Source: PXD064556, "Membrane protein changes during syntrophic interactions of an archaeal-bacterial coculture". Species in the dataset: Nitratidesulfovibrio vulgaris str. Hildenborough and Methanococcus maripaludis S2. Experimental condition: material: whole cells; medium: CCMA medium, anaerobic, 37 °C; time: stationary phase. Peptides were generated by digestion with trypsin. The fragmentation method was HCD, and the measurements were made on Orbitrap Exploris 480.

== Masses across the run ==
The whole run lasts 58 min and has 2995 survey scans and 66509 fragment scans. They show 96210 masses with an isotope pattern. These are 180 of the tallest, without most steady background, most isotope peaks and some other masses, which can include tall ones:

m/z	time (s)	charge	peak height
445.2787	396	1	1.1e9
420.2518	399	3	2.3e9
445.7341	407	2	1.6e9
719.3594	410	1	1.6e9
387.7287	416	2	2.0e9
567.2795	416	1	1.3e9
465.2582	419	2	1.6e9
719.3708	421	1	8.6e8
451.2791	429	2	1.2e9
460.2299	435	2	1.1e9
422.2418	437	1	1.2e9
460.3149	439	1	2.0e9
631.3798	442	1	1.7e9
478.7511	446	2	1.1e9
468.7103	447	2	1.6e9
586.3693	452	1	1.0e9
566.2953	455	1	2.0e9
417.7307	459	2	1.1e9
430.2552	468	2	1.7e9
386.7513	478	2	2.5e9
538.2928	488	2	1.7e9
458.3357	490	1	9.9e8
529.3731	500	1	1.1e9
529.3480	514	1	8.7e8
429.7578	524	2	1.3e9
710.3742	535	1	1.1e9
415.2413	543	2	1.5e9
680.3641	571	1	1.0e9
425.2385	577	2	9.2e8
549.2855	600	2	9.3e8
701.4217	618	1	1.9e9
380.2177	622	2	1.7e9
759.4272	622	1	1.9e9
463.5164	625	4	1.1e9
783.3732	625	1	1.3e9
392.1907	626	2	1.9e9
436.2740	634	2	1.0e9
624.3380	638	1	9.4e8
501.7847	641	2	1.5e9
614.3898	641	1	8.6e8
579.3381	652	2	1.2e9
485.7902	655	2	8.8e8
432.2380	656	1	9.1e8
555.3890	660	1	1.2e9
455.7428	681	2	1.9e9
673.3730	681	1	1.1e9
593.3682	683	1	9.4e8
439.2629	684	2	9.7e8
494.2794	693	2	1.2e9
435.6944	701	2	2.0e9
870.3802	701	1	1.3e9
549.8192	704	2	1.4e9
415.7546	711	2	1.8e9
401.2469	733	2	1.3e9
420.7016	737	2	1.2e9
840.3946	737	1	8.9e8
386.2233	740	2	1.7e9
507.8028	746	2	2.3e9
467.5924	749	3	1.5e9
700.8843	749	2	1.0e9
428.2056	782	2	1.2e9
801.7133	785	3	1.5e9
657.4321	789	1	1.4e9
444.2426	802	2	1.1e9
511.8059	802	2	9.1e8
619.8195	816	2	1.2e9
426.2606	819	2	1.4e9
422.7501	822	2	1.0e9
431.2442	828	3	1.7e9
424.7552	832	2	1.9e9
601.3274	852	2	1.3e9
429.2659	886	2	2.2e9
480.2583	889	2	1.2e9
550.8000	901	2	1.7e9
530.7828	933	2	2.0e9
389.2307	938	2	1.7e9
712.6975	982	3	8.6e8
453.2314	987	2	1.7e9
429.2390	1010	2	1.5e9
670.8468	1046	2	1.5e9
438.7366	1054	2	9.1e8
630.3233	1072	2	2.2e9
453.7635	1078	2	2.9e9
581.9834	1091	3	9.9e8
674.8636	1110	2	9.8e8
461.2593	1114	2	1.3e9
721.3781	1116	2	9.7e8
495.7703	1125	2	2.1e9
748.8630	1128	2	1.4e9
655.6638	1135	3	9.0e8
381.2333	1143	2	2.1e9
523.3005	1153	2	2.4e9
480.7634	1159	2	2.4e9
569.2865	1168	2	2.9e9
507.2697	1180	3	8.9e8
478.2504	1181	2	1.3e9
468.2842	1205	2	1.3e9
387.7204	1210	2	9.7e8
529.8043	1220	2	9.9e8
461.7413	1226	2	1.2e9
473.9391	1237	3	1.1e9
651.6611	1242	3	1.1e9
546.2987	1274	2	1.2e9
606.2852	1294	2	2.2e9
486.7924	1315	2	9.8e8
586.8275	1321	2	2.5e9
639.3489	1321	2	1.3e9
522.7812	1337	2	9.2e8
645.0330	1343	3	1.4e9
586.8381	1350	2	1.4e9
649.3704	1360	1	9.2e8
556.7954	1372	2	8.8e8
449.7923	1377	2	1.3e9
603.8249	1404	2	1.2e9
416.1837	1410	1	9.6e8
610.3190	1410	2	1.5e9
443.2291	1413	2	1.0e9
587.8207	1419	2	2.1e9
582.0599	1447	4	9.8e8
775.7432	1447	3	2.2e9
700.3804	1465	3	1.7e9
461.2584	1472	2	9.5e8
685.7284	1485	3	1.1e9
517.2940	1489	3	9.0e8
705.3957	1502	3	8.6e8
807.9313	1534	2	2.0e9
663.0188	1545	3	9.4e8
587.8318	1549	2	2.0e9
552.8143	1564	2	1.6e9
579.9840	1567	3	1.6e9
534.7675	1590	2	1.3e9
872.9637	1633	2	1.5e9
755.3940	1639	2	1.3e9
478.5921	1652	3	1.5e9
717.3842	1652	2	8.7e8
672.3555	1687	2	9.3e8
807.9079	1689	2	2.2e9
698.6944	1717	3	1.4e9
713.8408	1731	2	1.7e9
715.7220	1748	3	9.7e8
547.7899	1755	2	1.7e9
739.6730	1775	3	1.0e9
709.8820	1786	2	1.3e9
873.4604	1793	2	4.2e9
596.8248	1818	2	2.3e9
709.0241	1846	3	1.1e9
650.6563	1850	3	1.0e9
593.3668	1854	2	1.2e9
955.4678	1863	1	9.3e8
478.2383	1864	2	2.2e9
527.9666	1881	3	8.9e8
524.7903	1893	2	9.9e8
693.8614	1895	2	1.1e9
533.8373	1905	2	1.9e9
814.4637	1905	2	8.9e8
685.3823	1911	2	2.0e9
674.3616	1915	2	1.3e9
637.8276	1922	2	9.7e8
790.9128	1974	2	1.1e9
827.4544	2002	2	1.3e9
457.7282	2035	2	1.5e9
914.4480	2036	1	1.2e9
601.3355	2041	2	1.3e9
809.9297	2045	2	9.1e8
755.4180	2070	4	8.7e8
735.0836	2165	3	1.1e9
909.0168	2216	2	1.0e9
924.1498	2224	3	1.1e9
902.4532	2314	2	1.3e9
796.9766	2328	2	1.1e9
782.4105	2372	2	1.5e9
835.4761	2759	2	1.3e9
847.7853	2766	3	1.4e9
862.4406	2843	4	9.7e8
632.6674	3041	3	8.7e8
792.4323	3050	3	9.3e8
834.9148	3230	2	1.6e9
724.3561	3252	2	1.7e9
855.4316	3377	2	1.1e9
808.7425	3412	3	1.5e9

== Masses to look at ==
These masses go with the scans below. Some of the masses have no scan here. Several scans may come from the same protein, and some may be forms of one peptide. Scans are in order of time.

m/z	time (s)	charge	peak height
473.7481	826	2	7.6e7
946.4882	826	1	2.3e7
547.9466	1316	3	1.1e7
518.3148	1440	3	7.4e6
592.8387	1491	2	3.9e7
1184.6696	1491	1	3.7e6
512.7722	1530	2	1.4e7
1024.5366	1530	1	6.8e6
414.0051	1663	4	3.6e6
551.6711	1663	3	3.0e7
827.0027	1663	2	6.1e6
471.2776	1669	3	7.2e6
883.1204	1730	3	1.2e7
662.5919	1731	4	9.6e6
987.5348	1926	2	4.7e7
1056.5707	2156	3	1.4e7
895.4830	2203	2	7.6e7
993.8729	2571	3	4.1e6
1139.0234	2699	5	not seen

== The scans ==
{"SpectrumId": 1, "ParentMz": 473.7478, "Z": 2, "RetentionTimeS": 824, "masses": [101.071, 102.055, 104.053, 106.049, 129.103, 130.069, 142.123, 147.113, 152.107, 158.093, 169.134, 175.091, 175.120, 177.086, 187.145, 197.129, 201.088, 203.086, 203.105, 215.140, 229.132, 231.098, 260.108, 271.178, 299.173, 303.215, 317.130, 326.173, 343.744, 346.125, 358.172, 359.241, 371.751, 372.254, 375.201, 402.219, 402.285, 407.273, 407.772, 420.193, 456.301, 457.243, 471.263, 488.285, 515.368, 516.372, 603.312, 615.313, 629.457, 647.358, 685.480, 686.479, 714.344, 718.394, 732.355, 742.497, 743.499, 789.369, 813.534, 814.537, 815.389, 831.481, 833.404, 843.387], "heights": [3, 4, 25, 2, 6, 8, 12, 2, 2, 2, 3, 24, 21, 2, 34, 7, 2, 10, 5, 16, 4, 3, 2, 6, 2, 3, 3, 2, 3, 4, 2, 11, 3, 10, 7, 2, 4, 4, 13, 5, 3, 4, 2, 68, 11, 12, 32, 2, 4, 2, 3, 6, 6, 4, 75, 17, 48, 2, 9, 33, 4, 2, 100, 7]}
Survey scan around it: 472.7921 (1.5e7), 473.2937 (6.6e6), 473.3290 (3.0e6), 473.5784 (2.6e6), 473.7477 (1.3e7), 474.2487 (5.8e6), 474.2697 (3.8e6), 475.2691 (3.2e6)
ID: ITEDIREA
Estimated confidence: probable
What each peak is:
y3+ 375.20
y4+ 488.29
y5+ 603.31
y6+ 732.36
y7+ 833.40
b2+ 215.14
y2-H2O+ 201.09
y3-NH3+ 358.17
y4-NH3+ 471.26
y6-H2O+ 714.34
y7-H2O+ 815.39
b2-H2O+ 197.13
b3-H2O+ 326.17
a2+ 187.15
int. TE-CO 203.11
int. TE 231.10
int. TED 346.13
immonium E 102.06
Probable second peptide in the scan: MAGGILVKR, charge 2, m/z 472.79; its peaks: y1+ 175.12, b2+ 203.09, b3+ 260.11, y2+ 303.22, b4+ 317.13, y3+ 402.29, y4+ 515.37, y7+ 742.50, y8+ 813.53

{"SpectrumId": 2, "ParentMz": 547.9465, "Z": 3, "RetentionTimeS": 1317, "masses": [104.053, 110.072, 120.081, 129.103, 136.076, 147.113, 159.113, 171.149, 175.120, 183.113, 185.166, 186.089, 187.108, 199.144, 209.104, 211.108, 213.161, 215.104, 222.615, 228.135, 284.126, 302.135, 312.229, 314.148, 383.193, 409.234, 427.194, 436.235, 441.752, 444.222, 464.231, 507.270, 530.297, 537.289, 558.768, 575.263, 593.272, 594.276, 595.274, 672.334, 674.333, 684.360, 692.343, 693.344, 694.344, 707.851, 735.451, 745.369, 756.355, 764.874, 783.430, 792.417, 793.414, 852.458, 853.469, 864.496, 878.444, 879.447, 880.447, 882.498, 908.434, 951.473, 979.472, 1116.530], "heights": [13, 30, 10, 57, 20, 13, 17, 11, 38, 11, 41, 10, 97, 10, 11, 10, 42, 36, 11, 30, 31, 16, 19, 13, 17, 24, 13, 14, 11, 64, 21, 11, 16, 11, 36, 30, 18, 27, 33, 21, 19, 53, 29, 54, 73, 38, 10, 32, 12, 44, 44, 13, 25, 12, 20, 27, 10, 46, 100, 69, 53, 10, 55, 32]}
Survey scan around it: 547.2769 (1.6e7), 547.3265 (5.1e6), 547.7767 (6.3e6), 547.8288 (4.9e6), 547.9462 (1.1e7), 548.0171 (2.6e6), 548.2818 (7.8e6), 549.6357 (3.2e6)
ID: INAGAVHAYAVMPGDR
Estimated confidence: secure
What each peak is:
y1+ 175.12
y4+ 444.22
y4++ 222.62
y5+ 575.26
y6+ 674.33
y7+ 745.37
y8+ 908.43
y9+ 979.47
y10+ 1116.53
y10++ 558.77
y13++ 672.33
y14++ 707.85
y15++ 764.87
b2+ 228.14
y4-NH3+ 427.19
y15-NH3++ 756.36
b2-NH3+ 211.11
b9-H2O+ 879.45
b10-NH3+ 951.47
int. NA 186.09
int. HA 209.10
int. NAGA 314.15
immonium M 104.05
immonium H 110.07
immonium Y 136.08
Probable second peptide in the scan: LVVVFQPHR, charge 2, m/z 547.83; its peaks: b2+ 213.16, b3+ 312.23, y3+ 409.23, y4+ 537.29, y5+ 684.36, y6+ 783.43, y7+ 882.50

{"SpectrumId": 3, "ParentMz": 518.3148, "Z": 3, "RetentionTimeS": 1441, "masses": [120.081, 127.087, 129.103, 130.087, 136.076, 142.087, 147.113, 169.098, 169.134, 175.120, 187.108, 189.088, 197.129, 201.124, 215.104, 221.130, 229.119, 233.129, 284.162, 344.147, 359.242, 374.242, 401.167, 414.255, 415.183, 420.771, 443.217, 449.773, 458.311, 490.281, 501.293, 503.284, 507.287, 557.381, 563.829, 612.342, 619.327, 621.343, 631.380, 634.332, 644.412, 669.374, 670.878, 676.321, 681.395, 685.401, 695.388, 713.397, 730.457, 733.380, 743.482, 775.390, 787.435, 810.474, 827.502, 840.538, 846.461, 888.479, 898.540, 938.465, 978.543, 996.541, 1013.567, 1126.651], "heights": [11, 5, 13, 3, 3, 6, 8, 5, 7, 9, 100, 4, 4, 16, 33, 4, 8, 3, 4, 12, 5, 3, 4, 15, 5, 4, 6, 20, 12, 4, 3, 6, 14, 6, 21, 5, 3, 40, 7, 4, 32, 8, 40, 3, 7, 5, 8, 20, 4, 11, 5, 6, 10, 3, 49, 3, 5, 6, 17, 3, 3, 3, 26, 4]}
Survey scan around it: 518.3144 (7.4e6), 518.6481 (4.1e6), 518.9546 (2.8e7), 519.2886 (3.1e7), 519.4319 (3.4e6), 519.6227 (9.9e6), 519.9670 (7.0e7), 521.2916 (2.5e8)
ID: LVRADGTPVSVVALR
Estimated confidence: secure
What each peak is:
y1+ 175.12
y3+ 359.24
y4+ 458.31
y5+ 557.38
y6+ 644.41
y7+ 743.48
y8+ 840.54
y8++ 420.77
b6+ 612.34
b7+ 713.40
b10+ 996.54
b7-H2O+ 695.39
b10-H2O+ 978.54
b14-NH3++ 681.40
a7+ 685.40
int. PVS 284.16
Probable second peptide in the scan: DVVDIDAPVKENLK, charge 3, m/z 518.96; its peaks: y1+ 147.11, b2+ 215.10, y3+ 374.24, y4+ 503.28, y5+ 631.38, y7+ 827.50, y8+ 898.54, y9+ 1013.57, y10+ 1126.65

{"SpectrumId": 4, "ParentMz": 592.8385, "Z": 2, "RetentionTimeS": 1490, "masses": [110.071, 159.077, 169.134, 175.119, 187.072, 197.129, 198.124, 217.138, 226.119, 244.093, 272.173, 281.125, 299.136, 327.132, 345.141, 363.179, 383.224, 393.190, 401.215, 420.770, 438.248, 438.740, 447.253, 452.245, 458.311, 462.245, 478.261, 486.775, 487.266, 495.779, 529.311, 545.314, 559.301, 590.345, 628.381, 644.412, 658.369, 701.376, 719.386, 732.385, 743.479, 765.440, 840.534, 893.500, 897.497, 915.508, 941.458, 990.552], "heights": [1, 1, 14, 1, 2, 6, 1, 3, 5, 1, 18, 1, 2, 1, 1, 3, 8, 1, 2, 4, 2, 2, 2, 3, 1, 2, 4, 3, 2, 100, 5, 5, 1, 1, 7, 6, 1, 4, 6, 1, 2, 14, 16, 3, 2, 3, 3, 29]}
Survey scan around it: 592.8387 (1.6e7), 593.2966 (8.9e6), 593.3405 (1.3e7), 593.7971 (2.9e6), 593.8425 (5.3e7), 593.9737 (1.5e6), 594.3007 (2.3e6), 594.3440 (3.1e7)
Against scan 3, this peptide measures about 368.26 Da lighter. Shared peaks include scan 3's y1+, y4+, y6+, y7+, y8+ and y8++. Shifted by that mass: scan 3's b7+ to 345.14 (b4+ here).
ID: ADGTPVSVVALR
Estimated confidence: probable
What each peak is:
y1+ 175.12
y4+ 458.31
y6+ 644.41
y7+ 743.48
y8+ 840.53
y8++ 420.77
b2+ 187.07
b3+ 244.09
b4+ 345.14
b4-H2O+ 327.13
a2+ 159.08

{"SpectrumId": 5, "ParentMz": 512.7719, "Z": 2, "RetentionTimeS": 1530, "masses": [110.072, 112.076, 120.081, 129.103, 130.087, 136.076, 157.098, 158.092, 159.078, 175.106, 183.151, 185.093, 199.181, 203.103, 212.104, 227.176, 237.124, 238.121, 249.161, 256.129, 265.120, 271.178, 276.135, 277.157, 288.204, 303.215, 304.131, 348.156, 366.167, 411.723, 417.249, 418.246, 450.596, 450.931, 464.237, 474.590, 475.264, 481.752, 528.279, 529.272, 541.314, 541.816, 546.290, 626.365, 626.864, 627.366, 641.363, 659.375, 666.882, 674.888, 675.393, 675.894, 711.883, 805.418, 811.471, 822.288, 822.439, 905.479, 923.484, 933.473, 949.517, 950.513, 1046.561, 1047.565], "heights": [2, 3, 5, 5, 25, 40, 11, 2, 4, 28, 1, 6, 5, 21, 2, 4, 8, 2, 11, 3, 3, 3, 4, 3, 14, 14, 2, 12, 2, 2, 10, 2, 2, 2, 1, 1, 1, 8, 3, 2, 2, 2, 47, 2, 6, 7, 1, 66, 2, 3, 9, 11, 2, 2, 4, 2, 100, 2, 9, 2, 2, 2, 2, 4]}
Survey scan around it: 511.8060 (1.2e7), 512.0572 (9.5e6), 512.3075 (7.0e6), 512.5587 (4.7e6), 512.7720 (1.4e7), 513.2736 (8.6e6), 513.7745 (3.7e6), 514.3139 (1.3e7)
ID: TTYLEELR
Estimated confidence: secure
What each peak is:
y2+ 288.20
y3+ 417.25
y4+ 546.29
y5+ 659.38
y6+ 822.44
y6++ 411.72
y7+ 923.48
b2+ 203.10
b3+ 366.17
y1-NH3+ 158.09
y2-NH3+ 271.18
y4-H2O+ 528.28
y5-H2O+ 641.36
y6-NH3+ 805.42
y7-H2O+ 905.48
b2-H2O+ 185.09
b3-H2O+ 348.16
a2+ 175.11
int. TY-CO 237.12
int. YL-CO 249.16
int. TY 265.12
int. YL 277.16
immonium Y 136.08

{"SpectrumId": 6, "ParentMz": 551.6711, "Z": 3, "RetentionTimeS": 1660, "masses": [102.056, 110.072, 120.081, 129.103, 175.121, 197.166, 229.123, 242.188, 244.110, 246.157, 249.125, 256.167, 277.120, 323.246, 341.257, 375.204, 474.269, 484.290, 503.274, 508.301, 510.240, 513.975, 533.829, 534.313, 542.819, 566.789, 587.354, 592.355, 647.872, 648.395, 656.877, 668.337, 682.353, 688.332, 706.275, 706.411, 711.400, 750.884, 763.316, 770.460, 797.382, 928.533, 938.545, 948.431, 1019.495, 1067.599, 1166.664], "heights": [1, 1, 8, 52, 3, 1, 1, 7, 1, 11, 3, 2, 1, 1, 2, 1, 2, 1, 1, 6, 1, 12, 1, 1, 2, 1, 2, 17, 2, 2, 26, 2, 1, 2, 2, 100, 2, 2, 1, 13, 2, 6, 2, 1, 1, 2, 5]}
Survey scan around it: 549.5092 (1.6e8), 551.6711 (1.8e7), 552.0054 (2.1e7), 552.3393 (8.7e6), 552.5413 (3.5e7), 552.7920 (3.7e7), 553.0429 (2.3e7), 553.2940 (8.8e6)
ID: LKVEVRPMLLVEAR
Estimated confidence: secure
What each peak is:
y1+ 175.12
y2+ 246.16
y3+ 375.20
y4+ 474.27
y5+ 587.35
y8+ 928.53
y9++ 542.82
y10++ 592.36
y11++ 656.88
y12++ 706.41
y13++ 770.46
y13+++ 513.98
b2+ 242.19
b3+ 341.26
b9++ 533.83
y4-NH3++ 229.12
y9-NH3+ 1067.60
y9-NH3++ 534.31
y11-H2O++ 647.87
b3-H2O+ 323.25
int. VEVR 484.29
immonium E 102.06

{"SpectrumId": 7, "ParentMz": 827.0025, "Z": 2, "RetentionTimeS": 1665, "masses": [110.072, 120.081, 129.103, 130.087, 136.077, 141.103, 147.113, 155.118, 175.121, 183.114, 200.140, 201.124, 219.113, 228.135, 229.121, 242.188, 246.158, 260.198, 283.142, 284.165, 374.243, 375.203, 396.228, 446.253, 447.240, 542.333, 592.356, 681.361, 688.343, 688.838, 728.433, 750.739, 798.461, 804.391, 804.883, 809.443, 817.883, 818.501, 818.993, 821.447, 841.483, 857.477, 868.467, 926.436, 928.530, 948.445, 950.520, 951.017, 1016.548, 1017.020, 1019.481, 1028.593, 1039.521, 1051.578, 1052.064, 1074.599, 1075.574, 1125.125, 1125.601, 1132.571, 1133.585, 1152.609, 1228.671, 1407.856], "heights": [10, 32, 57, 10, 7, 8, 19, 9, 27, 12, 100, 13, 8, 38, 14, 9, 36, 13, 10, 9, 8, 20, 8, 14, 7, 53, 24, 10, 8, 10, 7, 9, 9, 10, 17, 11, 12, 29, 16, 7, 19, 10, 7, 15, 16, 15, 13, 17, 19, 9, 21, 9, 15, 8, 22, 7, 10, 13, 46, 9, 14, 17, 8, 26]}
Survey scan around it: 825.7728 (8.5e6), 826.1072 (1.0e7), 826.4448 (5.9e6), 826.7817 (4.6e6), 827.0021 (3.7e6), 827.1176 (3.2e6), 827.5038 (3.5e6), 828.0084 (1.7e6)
The same neutral mass as scan 6, at another charge and at about the same time. The peaks in common include scan 6's b2+, y1+, y2+, y3+, y8+ and y10++.
ID: LKVEVRPMLLVEAR
Estimated confidence: probable
What each peak is:
y1+ 175.12
y2+ 246.16
y3+ 375.20
y8+ 928.53
y10++ 592.36
b2+ 242.19
b12+ 1407.86
prec-NH3++ 818.50
Probable second peptide in the scan: NIFAMSEAQKKAEGIESVPANLK, charge 3, m/z 825.77; its peaks: y1+ 147.11, b2+ 228.14, y2+ 260.20, y3+ 374.24, y5+ 542.33, y7+ 728.43, y8+ 857.48

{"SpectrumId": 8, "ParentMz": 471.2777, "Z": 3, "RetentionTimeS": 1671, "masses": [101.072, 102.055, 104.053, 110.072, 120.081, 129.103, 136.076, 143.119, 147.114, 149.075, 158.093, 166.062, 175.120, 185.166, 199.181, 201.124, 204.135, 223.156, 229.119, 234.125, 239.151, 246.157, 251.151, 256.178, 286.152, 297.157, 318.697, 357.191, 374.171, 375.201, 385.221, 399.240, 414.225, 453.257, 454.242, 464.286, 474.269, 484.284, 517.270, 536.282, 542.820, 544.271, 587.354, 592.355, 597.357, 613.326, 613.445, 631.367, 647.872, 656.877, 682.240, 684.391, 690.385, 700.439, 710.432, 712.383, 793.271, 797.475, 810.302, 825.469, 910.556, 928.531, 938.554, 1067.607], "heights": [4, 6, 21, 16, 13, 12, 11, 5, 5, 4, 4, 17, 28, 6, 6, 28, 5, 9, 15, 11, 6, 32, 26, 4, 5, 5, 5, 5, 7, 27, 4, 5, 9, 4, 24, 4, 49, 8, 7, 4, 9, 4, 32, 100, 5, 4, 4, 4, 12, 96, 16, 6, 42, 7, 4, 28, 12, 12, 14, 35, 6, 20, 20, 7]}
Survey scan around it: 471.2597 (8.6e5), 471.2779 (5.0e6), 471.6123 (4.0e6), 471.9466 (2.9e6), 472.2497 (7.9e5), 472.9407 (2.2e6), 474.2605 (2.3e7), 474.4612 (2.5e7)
Relative to scan 7, the neutral mass is about 241.18 Da lighter. Recurring here: that scan's y1+, y2+, y3+, y8+ and y10++.
ID: VEVRPMLLVEAR
Estimated confidence: secure
What each peak is:
y1+ 175.12
y2+ 246.16
y3+ 375.20
y4+ 474.27
y5+ 587.35
y6+ 700.44
y8+ 928.53
y9++ 542.82
y10++ 592.36
y11++ 656.88
b2+ 229.12
b6+ 712.38
b7+ 825.47
b8+ 938.55
y1-NH3+ 158.09
y3-H2O+ 357.19
y9-NH3+ 1067.61
y11-H2O++ 647.87
a2+ 201.12
a6+ 684.39
a7+ 797.48
a8+ 910.56
int. VR 256.18
int. EVR 385.22
immonium E 102.06
immonium M 104.05

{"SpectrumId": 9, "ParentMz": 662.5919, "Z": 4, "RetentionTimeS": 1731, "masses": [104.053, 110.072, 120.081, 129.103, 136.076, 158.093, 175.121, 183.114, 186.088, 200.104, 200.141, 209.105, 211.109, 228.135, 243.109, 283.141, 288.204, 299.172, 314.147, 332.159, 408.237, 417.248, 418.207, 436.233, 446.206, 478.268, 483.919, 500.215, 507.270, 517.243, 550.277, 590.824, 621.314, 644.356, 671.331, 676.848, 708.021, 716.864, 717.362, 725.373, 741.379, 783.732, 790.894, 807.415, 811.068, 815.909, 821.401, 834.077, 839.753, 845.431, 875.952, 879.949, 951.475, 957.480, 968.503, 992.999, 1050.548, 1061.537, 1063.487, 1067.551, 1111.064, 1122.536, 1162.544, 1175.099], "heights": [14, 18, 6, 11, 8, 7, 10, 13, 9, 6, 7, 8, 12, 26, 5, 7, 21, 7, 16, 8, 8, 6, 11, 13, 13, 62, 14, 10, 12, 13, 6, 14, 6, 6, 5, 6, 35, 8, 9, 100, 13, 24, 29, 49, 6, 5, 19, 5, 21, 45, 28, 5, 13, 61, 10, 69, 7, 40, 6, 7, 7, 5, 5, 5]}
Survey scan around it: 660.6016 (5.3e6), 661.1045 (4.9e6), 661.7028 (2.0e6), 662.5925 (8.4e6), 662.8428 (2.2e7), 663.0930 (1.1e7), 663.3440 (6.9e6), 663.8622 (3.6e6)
Against scan 2, this peptide measures about 1005.52 Da heavier. Shared peaks include that scan's b2+ and y1+. Shifted by that mass, divided by the ion's charge: that scan's y4++ to 725.37 (y12++ here), y10++ to 1061.54 (y18++ here), y13++ to 1175.10 (y21++ here).
ID: INAGAVHAYAVMPGDRTTYLEELR
Estimated confidence: secure
What each peak is:
y1+ 175.12
y2+ 288.20
y3+ 417.25
y9++ 590.82
y12++ 725.37
y12+++ 483.92
y13++ 790.89
y15++ 875.95
y16++ 957.48
y17++ 993.00
y18++ 1061.54
y18+++ 708.02
y19++ 1111.06
y21++ 1175.10
y21+++ 783.73
y22+++ 807.42
y23+++ 845.43
b2+ 228.14
b3+ 299.17
b10+ 968.50
b14++ 676.85
y1-NH3+ 158.09
y12-NH3++ 716.86
b2-NH3+ 211.11
b10-NH3+ 951.48
b11-NH3+ 1050.55
a2+ 200.14
int. NA 186.09
int. AGA 200.10
int. HA 209.11
int. NAG 243.11
int. NAGA 314.15
immonium M 104.05
immonium H 110.07
immonium Y 136.08
y12-NH3++ M+1 717.36

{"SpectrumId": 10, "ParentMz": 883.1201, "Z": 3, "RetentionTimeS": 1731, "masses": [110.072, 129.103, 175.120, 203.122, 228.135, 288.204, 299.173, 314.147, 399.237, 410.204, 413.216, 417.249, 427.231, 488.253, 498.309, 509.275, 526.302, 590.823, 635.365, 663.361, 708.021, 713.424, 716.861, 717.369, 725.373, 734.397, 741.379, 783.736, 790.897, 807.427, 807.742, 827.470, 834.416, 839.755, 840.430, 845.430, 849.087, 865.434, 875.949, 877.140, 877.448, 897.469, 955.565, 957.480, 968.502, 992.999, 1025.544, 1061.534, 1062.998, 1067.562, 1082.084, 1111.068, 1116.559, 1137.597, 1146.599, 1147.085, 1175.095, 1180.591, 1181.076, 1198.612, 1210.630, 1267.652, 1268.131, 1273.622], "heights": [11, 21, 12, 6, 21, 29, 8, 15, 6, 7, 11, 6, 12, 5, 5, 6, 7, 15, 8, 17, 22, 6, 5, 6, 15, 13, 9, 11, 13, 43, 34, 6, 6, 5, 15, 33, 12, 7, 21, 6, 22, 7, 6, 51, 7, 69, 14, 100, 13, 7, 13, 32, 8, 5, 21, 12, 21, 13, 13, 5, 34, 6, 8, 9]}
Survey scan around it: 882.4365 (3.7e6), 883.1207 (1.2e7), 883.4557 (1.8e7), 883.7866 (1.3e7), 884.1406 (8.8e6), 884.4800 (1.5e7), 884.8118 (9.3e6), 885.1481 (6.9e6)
Same neutral mass as scan 9, in a different charge state and at about the same time. Shared peaks include scan 9's y15++, y16++, y17++, y18++, y19++, y21++, y21+++ and y23+++.
ID: INAGAVHAYAVMPGDRTTYLEELR
Estimated confidence: secure
What each peak is:
y1+ 175.12
y2+ 288.20
y3+ 417.25
y9++ 590.82
y12++ 725.37
y13++ 790.90
y14++ 840.43
y15++ 875.95
y16++ 957.48
y17++ 993.00
y18++ 1061.53
y19++ 1111.07
y21++ 1175.10
y21+++ 783.74
y23+++ 845.43
b2+ 228.14
b3+ 299.17
b5+ 427.23
b6+ 526.30
b7+ 663.36
b8+ 734.40
b9+ 897.47
b10+ 968.50
b11+ 1067.56
b12+ 1198.61
b22++ 1180.59
y3-H2O+ 399.24
y12-NH3++ 716.86
b5-NH3+ 410.20
b6-NH3+ 509.28
b8-NH3+ 717.37
a6+ 498.31
a7+ 635.37
prec-NH3+++ 877.45
int. NAGA 314.15
immonium H 110.07

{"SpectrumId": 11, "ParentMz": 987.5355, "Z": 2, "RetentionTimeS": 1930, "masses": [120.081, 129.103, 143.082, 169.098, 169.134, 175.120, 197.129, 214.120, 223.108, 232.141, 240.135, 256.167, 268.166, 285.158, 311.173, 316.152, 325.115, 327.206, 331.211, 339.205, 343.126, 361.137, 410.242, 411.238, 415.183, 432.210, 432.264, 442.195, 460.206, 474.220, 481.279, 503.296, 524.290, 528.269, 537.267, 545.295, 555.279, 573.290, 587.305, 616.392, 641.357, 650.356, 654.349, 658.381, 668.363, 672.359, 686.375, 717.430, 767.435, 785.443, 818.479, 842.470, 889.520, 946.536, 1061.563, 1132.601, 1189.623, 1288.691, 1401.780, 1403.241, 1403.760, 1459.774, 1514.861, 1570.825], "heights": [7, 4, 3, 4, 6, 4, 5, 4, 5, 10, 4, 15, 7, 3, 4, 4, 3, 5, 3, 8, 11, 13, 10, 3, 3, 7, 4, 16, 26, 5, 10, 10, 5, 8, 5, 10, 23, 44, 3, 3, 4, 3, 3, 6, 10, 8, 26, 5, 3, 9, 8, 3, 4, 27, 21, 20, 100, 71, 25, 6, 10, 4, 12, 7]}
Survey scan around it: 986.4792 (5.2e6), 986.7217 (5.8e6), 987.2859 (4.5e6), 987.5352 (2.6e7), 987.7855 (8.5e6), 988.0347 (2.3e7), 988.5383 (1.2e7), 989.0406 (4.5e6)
ID: SGSEVLIVGADGATTIATVGR
Estimated confidence: secure
What each peak is:
y1+ 175.12
y2+ 232.14
y3+ 331.21
y5+ 503.30
y7+ 717.43
y8+ 818.48
y9+ 889.52
y10+ 946.54
y11+ 1061.56
y12+ 1132.60
y13+ 1189.62
y14+ 1288.69
y15+ 1401.78
y16+ 1514.86
b4+ 361.14
b5+ 460.21
b6+ 573.29
b7+ 686.38
b8+ 785.44
b9+ 842.47
b4-H2O+ 343.13
b5-H2O+ 442.20
b6-H2O+ 555.28
b7-H2O+ 668.36
b8-H2O+ 767.44
a5+ 432.21
a6+ 545.30
a7+ 658.38
int. SEV 316.15

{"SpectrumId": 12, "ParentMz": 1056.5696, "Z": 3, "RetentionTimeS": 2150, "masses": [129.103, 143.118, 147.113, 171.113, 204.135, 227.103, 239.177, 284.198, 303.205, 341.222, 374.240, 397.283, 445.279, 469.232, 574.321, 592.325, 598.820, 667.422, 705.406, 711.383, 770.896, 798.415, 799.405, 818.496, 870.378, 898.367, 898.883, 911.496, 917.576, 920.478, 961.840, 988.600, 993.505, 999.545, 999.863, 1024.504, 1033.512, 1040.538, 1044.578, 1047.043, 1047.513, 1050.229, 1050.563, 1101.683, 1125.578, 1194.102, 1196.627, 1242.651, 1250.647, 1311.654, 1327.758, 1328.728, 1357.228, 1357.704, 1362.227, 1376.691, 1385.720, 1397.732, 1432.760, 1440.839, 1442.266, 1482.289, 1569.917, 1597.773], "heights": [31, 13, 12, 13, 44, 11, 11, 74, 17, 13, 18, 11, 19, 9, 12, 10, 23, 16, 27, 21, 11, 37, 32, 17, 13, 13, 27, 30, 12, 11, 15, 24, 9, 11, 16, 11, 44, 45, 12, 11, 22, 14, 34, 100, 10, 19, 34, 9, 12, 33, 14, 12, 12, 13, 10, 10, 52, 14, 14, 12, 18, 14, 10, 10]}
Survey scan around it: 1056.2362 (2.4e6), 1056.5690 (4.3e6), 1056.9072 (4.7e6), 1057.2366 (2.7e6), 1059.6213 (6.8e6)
ID: none found
Part of the spectrum fits: GLILGGGVIHAIPELEGTQDGVELSHEAAVGK, charge 3, m/z 1056.24; its peaks: y1+ 147.11, b2+ 171.11, y2+ 204.14, b3+ 284.20, y3+ 303.21, y4+ 374.24, b4+ 397.28, y5+ 445.28, y6+ 574.32, y7+ 711.38, y8+ 798.42, y9+ 911.50, b11+ 988.60, y10+ 1040.54, b12+ 1101.68, y12+ 1196.63, y13+ 1311.65, y16+ 1597.77

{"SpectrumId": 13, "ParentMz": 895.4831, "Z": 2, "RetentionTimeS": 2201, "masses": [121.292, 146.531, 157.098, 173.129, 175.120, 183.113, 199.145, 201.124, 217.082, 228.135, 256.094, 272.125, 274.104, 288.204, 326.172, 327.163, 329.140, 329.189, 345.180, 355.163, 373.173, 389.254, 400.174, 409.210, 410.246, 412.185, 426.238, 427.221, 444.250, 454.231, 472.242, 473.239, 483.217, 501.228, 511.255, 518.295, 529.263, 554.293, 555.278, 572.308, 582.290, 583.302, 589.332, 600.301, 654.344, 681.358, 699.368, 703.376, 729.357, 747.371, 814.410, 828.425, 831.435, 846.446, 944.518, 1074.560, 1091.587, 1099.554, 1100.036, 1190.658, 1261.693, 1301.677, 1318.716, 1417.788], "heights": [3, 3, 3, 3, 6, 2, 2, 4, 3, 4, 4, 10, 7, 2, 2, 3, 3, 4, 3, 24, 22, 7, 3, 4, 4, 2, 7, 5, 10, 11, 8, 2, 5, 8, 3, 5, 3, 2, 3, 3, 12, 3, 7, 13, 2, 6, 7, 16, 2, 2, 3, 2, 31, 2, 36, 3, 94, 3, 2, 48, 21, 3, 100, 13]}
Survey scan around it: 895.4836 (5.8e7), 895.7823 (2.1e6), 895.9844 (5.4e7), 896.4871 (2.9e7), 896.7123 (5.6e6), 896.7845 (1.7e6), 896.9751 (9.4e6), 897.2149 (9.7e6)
ID: VGDTVGAVFLQNAETIR
Estimated confidence: secure
What each peak is:
y1+ 175.12
y2+ 288.20
y3+ 389.25
y4+ 518.30
y5+ 589.33
y6+ 703.38
y7+ 831.44
y8+ 944.52
y9+ 1091.59
y10+ 1190.66
y11+ 1261.69
y12+ 1318.72
y13+ 1417.79
b2+ 157.10
b3+ 272.13
b4+ 373.17
b5+ 472.24
b6+ 529.26
b7+ 600.30
b8+ 699.37
b9+ 846.45
y5-NH3+ 572.31
y7-NH3+ 814.41
y9-NH3+ 1074.56
b4-H2O+ 355.16
b5-H2O+ 454.23
b6-H2O+ 511.26
b7-H2O+ 582.29
b8-H2O+ 681.36
b9-H2O+ 828.43
a4+ 345.18
a5+ 444.25
int. TV-CO 173.13
int. TV-H2O 183.11
int. TV 201.12
int. DT 217.08
int. VGA 228.14
int. GDT-H2O 256.09
int. GDT 274.10

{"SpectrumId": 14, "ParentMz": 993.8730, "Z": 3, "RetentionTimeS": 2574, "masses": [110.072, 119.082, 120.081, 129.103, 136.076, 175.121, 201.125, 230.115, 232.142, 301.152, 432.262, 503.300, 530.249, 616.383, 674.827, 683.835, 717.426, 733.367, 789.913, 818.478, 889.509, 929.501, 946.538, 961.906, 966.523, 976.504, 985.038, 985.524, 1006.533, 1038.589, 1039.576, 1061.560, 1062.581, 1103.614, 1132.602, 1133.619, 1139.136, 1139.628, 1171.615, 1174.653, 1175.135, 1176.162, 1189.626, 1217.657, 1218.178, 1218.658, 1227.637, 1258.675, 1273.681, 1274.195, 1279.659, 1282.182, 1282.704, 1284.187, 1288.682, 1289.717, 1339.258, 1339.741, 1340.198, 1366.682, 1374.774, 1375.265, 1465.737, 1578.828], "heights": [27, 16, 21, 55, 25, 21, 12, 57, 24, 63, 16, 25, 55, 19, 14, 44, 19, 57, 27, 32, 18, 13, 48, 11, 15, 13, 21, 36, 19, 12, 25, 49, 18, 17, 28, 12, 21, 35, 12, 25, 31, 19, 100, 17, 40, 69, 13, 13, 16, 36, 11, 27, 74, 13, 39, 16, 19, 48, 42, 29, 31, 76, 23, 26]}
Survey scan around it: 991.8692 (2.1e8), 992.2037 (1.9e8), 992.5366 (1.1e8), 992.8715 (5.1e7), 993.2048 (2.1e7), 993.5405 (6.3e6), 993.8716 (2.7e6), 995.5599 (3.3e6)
Compared with scan 11, this peptide measures about 1005.54 Da heavier. Recurring here: scan 11's y7+, y8+, y9+, y10+, y11+, y12+, y13+ and y14+. Moved by the same mass: scan 11's b4+ to 1366.68 (b12+ here), b5+ to 1465.74 (b13+ here), b6+ to 1578.83 (b14+ here).
ID: TTYLEELRSGSEVLIVGADGATTIATVGR
Estimated confidence: probable
What each peak is:
y1+ 175.12
y2+ 232.14
y4+ 432.26
y5+ 503.30
y6+ 616.38
y7+ 717.43
y8+ 818.48
y9+ 889.51
y10+ 946.54
y11+ 1061.56
y12+ 1132.60
y13+ 1189.63
y14+ 1288.68
b8+ 1006.53
b12+ 1366.68
b12++ 683.84
b13+ 1465.74
b13++ 733.37
b14+ 1578.83
b14++ 789.91
y10-NH3+ 929.50
y13-H2O+ 1171.62
b12-H2O++ 674.83
int. GAT 230.12
immonium Y 136.08

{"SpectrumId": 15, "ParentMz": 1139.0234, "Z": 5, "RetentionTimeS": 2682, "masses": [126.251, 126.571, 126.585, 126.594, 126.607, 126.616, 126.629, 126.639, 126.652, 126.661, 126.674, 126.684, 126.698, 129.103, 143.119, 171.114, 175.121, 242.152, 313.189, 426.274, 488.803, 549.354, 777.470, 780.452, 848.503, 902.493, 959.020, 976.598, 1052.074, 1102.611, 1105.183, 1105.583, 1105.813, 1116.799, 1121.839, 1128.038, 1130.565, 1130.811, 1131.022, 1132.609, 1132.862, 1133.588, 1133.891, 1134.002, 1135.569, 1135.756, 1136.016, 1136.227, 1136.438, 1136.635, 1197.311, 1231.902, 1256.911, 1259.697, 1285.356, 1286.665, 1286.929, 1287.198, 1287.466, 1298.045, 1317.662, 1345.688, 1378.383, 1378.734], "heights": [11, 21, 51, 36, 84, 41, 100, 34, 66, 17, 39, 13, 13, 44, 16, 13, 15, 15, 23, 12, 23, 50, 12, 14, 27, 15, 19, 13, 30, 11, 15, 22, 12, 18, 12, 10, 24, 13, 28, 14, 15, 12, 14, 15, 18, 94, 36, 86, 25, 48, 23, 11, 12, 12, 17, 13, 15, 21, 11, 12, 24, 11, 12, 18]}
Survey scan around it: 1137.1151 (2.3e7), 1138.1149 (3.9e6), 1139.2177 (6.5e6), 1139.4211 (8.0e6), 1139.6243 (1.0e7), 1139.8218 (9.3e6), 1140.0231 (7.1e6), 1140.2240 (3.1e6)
ID: no peptide assigned

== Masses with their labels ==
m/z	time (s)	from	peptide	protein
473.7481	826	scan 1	ITEDIREA	Predicted 3-dehydroquinate synthase (Q72EV7)
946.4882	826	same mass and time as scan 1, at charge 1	ITEDIREA	Predicted 3-dehydroquinate synthase (Q72EV7)
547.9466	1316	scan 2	INAGAVHAYAVMPGDR	Predicted 3-dehydroquinate synthase (Q72EV7)
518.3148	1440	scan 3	LVRADGTPVSVVALR	Predicted 3-dehydroquinate synthase (Q72EV7)
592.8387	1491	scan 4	ADGTPVSVVALR	Predicted 3-dehydroquinate synthase (Q72EV7)
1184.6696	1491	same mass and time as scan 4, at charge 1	ADGTPVSVVALR	Predicted 3-dehydroquinate synthase (Q72EV7)
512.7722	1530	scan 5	TTYLEELR	Predicted 3-dehydroquinate synthase (Q72EV7)
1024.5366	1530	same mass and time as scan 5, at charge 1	TTYLEELR	Predicted 3-dehydroquinate synthase (Q72EV7)
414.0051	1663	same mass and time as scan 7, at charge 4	LKVEVRPMLLVEAR	Predicted 3-dehydroquinate synthase (Q72EV7)
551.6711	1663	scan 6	LKVEVRPMLLVEAR	Predicted 3-dehydroquinate synthase (Q72EV7)
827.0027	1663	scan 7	LKVEVRPMLLVEAR	Predicted 3-dehydroquinate synthase (Q72EV7)
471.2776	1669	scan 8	VEVRPMLLVEAR	Predicted 3-dehydroquinate synthase (Q72EV7)
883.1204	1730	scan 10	INAGAVHAYAVMPGDRTTYLEELR	Predicted 3-dehydroquinate synthase (Q72EV7)
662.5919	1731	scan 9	INAGAVHAYAVMPGDRTTYLEELR	Predicted 3-dehydroquinate synthase (Q72EV7)
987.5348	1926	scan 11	SGSEVLIVGADGATTIATVGR	Predicted 3-dehydroquinate synthase (Q72EV7)
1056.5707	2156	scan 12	unknown	-
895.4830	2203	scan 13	VGDTVGAVFLQNAETIR	Predicted 3-dehydroquinate synthase (Q72EV7)
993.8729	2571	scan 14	TTYLEELRSGSEVLIVGADGATTIATVGR	Predicted 3-dehydroquinate synthase (Q72EV7)
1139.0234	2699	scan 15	unknown	-

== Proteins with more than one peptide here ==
- Scans 1, 2, 3, 4, 5, 6, 7, 8, 9, 10, 11, 13 and 14: 11 peptides of Predicted 3-dehydroquinate synthase (DVU_0461, Q72EV7, Nitratidesulfovibrio vulgaris). These scans cover residues 206-296 and 316-323 of its 323 residues.